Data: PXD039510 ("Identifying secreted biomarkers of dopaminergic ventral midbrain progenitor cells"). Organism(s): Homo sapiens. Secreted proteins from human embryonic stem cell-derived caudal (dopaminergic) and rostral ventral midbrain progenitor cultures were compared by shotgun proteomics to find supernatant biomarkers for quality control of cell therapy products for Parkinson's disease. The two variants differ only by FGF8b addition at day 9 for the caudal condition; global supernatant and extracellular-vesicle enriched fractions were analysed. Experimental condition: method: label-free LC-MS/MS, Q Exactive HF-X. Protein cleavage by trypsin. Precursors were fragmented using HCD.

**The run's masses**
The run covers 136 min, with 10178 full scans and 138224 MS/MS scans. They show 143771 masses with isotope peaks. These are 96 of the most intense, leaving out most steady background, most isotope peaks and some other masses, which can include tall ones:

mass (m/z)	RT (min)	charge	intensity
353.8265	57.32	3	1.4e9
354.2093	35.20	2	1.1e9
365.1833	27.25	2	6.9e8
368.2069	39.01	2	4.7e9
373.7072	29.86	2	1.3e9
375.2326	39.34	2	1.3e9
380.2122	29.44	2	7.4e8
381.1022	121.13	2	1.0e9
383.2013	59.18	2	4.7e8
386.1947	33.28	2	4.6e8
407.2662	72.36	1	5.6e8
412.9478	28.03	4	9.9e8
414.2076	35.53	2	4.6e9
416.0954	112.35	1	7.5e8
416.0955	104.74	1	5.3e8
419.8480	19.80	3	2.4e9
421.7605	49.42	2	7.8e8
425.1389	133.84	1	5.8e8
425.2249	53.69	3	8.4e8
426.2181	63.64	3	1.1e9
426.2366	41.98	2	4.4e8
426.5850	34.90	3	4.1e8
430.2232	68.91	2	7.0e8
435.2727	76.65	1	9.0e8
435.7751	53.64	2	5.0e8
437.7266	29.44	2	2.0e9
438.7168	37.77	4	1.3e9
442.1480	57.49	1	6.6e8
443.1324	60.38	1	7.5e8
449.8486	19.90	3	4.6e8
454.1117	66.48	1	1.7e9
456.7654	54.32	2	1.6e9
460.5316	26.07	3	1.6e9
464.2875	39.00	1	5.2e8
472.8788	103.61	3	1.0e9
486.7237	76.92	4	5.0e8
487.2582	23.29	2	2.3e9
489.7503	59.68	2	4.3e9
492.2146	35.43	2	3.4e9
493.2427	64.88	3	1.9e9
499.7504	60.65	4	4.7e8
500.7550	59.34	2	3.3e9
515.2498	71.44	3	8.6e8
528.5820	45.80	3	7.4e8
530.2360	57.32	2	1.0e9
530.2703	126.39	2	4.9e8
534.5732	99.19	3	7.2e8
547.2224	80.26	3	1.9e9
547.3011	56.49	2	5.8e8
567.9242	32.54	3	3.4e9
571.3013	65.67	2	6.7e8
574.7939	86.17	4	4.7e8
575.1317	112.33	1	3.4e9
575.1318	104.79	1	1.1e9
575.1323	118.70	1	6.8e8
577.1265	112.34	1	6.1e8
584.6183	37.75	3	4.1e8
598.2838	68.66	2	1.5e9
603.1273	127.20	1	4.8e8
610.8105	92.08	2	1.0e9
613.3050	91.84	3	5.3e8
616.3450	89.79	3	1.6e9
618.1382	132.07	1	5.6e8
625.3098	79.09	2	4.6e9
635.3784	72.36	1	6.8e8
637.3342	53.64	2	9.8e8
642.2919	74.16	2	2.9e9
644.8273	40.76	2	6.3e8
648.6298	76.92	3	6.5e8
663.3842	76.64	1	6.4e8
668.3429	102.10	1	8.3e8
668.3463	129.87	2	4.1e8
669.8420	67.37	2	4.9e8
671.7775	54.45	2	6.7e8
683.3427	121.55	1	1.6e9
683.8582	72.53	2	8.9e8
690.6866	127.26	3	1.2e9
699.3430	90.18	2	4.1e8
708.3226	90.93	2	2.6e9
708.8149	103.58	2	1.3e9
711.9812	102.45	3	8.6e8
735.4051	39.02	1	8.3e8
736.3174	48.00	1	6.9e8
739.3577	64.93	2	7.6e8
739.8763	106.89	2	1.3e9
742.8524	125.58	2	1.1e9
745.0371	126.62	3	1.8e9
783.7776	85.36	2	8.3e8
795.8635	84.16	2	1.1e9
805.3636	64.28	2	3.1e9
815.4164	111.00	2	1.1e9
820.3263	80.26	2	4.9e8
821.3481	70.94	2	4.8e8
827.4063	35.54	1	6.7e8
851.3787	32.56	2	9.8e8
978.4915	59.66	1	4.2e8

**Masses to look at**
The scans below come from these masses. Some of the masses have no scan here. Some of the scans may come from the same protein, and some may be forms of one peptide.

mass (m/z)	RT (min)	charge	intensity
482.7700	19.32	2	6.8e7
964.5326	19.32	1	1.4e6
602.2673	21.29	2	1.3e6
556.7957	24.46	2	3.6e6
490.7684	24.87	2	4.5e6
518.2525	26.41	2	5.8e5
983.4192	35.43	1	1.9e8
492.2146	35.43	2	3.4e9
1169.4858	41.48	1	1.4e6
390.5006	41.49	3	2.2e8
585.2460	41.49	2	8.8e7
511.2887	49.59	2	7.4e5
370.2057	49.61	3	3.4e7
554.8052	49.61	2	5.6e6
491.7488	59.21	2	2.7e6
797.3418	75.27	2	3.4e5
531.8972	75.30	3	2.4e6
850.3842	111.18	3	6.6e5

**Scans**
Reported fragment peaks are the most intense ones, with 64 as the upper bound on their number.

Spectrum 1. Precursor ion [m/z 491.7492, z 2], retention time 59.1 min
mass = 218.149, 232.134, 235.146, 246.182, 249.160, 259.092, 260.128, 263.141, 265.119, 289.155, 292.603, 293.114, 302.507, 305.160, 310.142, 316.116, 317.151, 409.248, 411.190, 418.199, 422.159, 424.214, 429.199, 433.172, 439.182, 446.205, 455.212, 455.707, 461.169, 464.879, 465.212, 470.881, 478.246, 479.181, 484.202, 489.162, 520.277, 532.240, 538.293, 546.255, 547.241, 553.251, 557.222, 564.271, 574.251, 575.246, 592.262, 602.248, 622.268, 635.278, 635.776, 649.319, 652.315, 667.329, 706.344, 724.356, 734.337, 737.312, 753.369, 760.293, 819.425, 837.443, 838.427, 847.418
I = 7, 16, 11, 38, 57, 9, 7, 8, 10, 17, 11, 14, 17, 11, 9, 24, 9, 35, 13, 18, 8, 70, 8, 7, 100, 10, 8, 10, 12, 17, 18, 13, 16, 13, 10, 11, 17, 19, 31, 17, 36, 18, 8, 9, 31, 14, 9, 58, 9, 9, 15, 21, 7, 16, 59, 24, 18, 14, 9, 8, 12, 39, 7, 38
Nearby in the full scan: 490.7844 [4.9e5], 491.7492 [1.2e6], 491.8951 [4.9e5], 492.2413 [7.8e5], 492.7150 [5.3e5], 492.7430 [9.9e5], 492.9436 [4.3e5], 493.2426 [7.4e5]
Candidate sequences: no peptide assigned

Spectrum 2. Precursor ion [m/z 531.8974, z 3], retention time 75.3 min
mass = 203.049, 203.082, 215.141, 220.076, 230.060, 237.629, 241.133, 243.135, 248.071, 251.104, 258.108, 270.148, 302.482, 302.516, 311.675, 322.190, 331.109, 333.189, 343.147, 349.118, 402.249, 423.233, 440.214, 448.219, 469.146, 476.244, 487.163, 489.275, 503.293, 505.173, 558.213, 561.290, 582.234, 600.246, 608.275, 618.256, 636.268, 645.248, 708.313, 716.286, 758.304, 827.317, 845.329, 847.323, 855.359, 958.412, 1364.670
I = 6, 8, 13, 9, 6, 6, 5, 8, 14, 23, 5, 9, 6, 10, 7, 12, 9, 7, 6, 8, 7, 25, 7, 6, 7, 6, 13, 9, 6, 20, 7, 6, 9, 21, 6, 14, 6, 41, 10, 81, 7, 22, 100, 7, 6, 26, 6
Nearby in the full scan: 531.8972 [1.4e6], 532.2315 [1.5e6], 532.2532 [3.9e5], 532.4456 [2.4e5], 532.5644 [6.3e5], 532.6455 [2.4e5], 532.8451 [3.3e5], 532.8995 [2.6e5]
Candidate sequences:
- C(+57.02)STSSLLEAC(+119.00)TFR: probable
Protein: Serotransferrin (TF, P02787)
Annotated peaks: 215.141 -> int(LE-28); 220.076 -> a2; 230.060 -> b2-18; 243.135 -> int(LE); 248.071 -> b2; 322.190 -> y2; 331.109 -> b3-18; 349.118 -> b3; 423.233 -> y3; 505.173 -> b5-18; 608.275 -> a6; 618.256 -> b6-18; 636.268 -> b6; 645.248 -> y4; 708.313 -> y12-18(2+); 716.286 -> y5; 827.317 -> y6-18; 845.329 -> y6; 958.412 -> y7

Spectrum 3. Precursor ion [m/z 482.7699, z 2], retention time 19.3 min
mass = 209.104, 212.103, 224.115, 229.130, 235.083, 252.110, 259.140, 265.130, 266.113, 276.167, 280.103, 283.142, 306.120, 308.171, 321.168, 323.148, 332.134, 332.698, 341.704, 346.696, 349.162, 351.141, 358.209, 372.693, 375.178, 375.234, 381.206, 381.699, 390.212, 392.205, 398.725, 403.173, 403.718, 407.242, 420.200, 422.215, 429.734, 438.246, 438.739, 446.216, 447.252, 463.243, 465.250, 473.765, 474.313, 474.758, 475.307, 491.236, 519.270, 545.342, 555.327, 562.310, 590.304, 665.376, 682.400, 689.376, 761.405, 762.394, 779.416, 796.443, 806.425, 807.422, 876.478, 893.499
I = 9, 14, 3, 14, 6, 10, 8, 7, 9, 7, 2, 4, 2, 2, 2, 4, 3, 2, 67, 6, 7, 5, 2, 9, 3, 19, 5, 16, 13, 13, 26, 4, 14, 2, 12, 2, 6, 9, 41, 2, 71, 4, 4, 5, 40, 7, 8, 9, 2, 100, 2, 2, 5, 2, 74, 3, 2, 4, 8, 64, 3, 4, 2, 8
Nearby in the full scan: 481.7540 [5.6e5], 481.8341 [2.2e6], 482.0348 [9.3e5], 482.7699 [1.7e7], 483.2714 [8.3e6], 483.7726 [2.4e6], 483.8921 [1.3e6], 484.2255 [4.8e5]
Candidate sequences:
- APNHAVVTR: secure
Protein: Serotransferrin (TF, P02787)
Annotated peaks: 209.104 -> int(HA); 212.103 -> int(PN); 224.115 -> int(NH-28); 252.110 -> int(NH); 259.140 -> y2-17; 265.130 -> b3-18; 266.113 -> b3-17; 276.167 -> y2; 283.142 -> b3; 308.171 -> int(HAV); 323.148 -> int(NHA); 332.698 -> y6-18(2+); 341.704 -> y6(2+); 349.162 -> int(PNH); 358.209 -> y3-17; 375.234 -> y3; 390.212 -> y7-17(2+); 392.205 -> a4; 398.725 -> y7(2+); 403.173 -> b4-17; 407.242 -> int(HAVV); 420.200 -> b4; 422.215 -> int(NHAV); 438.246 -> y8-18(2+); 438.739 -> y8-17(2+); 447.252 -> y8(2+); 463.243 -> a5; 473.765 -> prec-18(2+); 491.236 -> b5; 519.270 -> int(PNHAV); 545.342 -> y5; 562.310 -> a6; 590.304 -> b6; 665.376 -> y6-17; 682.400 -> y6; 689.376 -> b7; 779.416 -> y7-17; 796.443 -> y7; 876.478 -> y8-17; 893.499 -> y8

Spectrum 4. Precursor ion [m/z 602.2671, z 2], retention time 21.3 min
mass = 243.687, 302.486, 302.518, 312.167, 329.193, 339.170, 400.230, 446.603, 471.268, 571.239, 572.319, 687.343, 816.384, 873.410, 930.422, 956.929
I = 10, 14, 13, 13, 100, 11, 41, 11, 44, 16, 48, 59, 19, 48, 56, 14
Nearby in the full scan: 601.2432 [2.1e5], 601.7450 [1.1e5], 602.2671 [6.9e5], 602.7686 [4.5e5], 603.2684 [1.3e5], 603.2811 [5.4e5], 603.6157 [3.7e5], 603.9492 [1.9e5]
Candidate sequences:
- GDTGGEDTAAPGR: secure
Protein: dCTP pyrophosphatase 1 (DCTPP1, Q9H773)
Annotated peaks: 312.167 -> y3-17; 329.193 -> y3; 400.230 -> y4; 471.268 -> y5; 572.319 -> y6; 687.343 -> y7; 816.384 -> y8; 873.410 -> y9; 930.422 -> y10

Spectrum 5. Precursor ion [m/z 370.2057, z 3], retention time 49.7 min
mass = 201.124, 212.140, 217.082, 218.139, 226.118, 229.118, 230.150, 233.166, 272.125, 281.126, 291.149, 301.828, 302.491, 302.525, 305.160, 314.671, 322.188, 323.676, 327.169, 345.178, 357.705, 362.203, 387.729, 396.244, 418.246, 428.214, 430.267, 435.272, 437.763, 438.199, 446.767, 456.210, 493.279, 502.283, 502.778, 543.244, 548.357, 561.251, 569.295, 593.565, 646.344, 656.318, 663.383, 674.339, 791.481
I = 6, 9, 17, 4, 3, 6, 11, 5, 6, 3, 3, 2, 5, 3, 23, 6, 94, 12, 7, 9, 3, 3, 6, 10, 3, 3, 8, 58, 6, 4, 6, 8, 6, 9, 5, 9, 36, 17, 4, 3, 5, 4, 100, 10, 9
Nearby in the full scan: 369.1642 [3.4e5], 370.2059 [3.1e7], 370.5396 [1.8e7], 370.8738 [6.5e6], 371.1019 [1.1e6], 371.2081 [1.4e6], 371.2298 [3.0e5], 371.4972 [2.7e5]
Candidate sequences:
- SETKDLLFR: secure
Protein: Serotransferrin (TF, P02787)
Annotated peaks: 201.124 -> int(DL-28); 212.140 -> int(TK-18); 217.082 -> b2; 218.139 -> y3(2+); 229.118 -> int(DL); 230.150 -> int(TK); 272.125 -> b5-18(2+); 305.160 -> y2-17; 322.188 -> y2; 327.169 -> int(TKD-18); 345.178 -> int(TKD); 387.729 -> y6-17(2+); 396.244 -> y6(2+); 418.246 -> y3-17; 428.214 -> b4-18; 435.272 -> y3; 437.763 -> y7-18(2+); 446.767 -> y7(2+); 502.283 -> y8-18(2+); 502.778 -> y8-17(2+); 543.244 -> b5-18; 548.357 -> y4; 561.251 -> b5; 646.344 -> a6; 663.383 -> y5; 674.339 -> b6; 791.481 -> y6

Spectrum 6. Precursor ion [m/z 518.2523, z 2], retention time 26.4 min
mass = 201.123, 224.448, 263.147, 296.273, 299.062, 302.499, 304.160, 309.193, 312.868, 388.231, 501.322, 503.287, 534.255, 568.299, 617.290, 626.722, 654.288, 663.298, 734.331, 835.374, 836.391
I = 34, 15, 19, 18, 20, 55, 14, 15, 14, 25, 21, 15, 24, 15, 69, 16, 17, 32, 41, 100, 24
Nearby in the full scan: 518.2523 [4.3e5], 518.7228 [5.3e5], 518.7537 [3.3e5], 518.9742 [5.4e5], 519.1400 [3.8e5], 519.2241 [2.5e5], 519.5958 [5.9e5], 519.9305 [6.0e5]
Candidate sequences:
- SLTAETEER: secure
Protein: Transforming growth factor beta receptor type 3 (TGFBR3, Q03167)
Annotated peaks: 201.123 -> b2; 304.160 -> y2; 534.255 -> y4; 663.298 -> y5; 734.331 -> y6; 835.374 -> y7

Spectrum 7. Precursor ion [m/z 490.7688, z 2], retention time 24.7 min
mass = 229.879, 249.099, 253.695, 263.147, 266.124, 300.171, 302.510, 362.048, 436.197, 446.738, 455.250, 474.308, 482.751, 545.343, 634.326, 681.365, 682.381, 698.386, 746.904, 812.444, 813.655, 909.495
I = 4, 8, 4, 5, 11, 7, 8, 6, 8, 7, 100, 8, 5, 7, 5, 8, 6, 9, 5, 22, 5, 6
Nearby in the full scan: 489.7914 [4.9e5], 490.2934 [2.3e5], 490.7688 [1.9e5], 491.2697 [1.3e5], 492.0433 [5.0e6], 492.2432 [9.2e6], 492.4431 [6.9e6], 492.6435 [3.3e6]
Compared with scan 3, the neutral mass is about 16.00 Da heavier. Recurring here: that scan's y5. Shifted by that mass, divided by the ion's charge: that scan's b4 to 436.197, y6 to 698.386, y7 to 812.444, y8 to 909.495, y8(2+) to 455.250.
Candidate sequences:
- APNH(+15.99)AVVTR: probable
Protein: Serotransferrin (TF, P02787)
Annotated peaks: 436.197 -> b4; 446.738 -> y8-17(2+); 455.250 -> y8(2+); 474.308 -> y4; 545.343 -> y5; 681.365 -> y6-17; 698.386 -> y6; 812.444 -> y7; 909.495 -> y8

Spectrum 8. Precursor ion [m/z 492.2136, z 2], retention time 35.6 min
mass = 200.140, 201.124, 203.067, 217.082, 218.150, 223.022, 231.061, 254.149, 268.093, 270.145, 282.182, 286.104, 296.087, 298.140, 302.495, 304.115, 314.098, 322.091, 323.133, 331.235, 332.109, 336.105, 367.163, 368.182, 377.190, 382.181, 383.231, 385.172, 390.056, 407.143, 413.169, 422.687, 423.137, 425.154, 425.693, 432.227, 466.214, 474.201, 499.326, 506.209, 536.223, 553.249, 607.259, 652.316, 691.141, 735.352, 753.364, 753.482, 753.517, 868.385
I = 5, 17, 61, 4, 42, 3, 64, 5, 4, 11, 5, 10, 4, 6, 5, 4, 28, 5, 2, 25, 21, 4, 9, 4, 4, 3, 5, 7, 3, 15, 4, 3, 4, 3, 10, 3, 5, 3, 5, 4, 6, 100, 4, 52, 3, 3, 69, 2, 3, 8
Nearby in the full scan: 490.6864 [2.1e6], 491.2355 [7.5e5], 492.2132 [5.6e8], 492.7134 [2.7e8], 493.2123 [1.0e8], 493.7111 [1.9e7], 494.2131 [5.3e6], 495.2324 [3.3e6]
Candidate sequences:
- DDTVC(+119.00)LAK: probable
Protein: Serotransferrin (TF, P02787)
Annotated peaks: 200.140 -> y2-18; 201.124 -> y2-17; 203.067 -> a2; 217.082 -> int(DT); 218.150 -> y2; 231.061 -> b2; 304.115 -> a3; 314.098 -> b3-18; 322.091 -> int(VC(+119.00)); 331.235 -> y3; 332.109 -> b3; 336.105 -> int(C(+119.00)L); 368.182 -> y6-18(2+); 377.190 -> y6(2+); 407.143 -> int(C(+119.00)LA); 413.169 -> b4-18; 423.137 -> int(TVC(+119.00)); 425.693 -> y7-18(2+); 506.209 -> int(VC(+119.00)LA); 536.223 -> y4-17; 553.249 -> y4; 652.316 -> y5; 735.352 -> y6-18; 753.364 -> y6; 868.385 -> y7

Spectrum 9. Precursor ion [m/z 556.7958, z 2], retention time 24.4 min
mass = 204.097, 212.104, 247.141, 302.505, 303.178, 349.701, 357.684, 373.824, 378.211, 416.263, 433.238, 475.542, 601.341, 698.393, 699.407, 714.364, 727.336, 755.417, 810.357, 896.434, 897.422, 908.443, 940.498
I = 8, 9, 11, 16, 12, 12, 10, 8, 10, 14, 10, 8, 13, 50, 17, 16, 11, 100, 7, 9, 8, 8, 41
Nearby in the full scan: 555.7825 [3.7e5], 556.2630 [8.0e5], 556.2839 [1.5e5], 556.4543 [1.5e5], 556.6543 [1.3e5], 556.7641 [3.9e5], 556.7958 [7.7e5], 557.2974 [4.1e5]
Candidate sequences:
- TAGQGPGQLQR: secure
Protein: Transforming growth factor beta receptor type 3 (TGFBR3, Q03167)
Annotated peaks: 212.104 -> b3-18; 303.178 -> y2; 349.701 -> y6(2+); 378.211 -> y7(2+); 416.263 -> y3; 601.341 -> y5; 698.393 -> y6; 755.417 -> y7; 940.498 -> y9

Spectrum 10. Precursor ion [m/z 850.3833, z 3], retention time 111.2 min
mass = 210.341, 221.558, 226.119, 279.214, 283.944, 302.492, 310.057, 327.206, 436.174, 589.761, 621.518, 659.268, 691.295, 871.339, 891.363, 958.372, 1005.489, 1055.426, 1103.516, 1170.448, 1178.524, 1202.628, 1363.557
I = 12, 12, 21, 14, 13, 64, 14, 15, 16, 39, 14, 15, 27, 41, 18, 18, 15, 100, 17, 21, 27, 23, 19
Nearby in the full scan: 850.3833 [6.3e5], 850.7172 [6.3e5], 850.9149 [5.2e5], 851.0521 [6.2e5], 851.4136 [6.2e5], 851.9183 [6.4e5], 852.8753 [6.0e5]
Candidate sequences:
- FNSPTTQDLVYIDPSPDYC(+119.00)VR: outside chance
Protein: Protein Wnt-5a (WNT5A, P41221), if the peptide is right
Annotated peaks: 436.174 -> y6(2+); 659.268 -> y4; 871.339 -> y6; 958.372 -> y7; 1055.426 -> y8; 1170.448 -> y9

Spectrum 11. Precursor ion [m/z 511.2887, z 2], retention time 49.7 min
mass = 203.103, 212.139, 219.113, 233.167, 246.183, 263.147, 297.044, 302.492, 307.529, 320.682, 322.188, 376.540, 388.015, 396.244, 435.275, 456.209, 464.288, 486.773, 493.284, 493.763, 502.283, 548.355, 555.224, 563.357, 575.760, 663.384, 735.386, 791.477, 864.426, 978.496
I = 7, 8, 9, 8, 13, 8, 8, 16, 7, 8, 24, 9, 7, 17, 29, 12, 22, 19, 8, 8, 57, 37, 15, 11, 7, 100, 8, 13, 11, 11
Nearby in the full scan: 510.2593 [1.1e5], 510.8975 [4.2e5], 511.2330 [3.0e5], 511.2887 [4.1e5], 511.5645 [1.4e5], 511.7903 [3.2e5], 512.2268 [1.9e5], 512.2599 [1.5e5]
Relative to scan 5, the neutral mass is about 87.03 Da lighter. The two peak together, so the shorter may have broken off the longer in the ion source. Shared peaks include scan 5's y2, y3, y4, y5, y6 and y6(2+).
Candidate sequences:
- ETKDLLFR: secure
Protein: Serotransferrin (TF, P02787)
Annotated peaks: 203.103 -> a2; 322.188 -> y2; 396.244 -> y6(2+); 435.275 -> y3; 456.209 -> b4-18; 502.283 -> prec-18(2+); 548.355 -> y4; 663.384 -> y5; 791.477 -> y6

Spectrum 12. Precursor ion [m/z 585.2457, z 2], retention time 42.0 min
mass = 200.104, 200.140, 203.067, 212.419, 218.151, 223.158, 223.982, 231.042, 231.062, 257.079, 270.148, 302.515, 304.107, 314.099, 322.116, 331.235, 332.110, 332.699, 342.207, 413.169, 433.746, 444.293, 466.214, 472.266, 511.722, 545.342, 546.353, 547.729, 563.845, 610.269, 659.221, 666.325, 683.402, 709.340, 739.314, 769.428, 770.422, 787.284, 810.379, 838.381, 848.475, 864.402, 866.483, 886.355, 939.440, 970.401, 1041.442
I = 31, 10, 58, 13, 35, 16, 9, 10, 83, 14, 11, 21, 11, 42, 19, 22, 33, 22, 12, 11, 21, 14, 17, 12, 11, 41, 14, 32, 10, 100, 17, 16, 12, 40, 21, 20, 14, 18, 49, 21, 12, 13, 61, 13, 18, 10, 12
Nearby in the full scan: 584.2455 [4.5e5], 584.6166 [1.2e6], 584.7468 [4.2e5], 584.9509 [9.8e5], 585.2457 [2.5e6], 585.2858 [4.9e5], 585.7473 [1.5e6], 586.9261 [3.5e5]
Against scan 8, the neutral mass is about 186.06 Da heavier. Recurring here: scan 8's b2, b3, y2 and y3. Shifted by that mass: scan 8's y4 to 739.314, y5 to 838.381.
Candidate sequences:
- DDTVC(+305.07)LAK: probable
Protein: Serotransferrin (TF, P02787)
Annotated peaks: 200.140 -> y2-18; 203.067 -> a2; 218.151 -> y2; 231.062 -> b2; 314.099 -> b3-18; 331.235 -> y3; 332.110 -> b3; 413.169 -> b4-18; 739.314 -> y4; 838.381 -> y5

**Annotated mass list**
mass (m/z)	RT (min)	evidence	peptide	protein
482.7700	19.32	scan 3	APNHAVVTR	TF
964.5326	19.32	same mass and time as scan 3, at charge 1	APNHAVVTR	TF
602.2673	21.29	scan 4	GDTGGEDTAAPGR	DCTPP1
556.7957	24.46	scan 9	TAGQGPGQLQR	TGFBR3
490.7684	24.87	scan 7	APNH(+15.99)AVVTR	TF
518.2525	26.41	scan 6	SLTAETEER	TGFBR3
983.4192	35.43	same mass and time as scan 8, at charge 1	DDTVC(+119.00)LAK	TF
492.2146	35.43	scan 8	DDTVC(+119.00)LAK	TF
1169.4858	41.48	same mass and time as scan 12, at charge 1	DDTVC(+305.07)LAK	TF
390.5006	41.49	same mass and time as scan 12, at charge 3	DDTVC(+305.07)LAK	TF
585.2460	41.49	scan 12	DDTVC(+305.07)LAK	TF
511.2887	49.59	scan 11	ETKDLLFR	TF
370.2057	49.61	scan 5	SETKDLLFR	TF
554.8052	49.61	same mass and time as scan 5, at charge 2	SETKDLLFR	TF
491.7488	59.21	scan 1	unassigned	-
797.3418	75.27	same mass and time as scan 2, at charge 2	C(+57.02)STSSLLEAC(+119.00)TFR	TF
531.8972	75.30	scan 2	C(+57.02)STSSLLEAC(+119.00)TFR	TF
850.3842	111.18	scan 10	FNSPTTQDLVYIDPSPDYC(+119.00)VR (only a guess)	WNT5A, if the peptide is right

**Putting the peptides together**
- Scans 2, 3, 5, 7, 8, 11 and 12: 5 peptides of Serotransferrin (TF, P02787). These scans cover residues 601-609, 643-659 and 684-696 of its 698 residues.
- Scans 6 and 9: 2 peptides of Transforming growth factor beta receptor type 3 (TGFBR3, Q03167). These scans cover residues 71-81 and 143-151 of its 851 residues.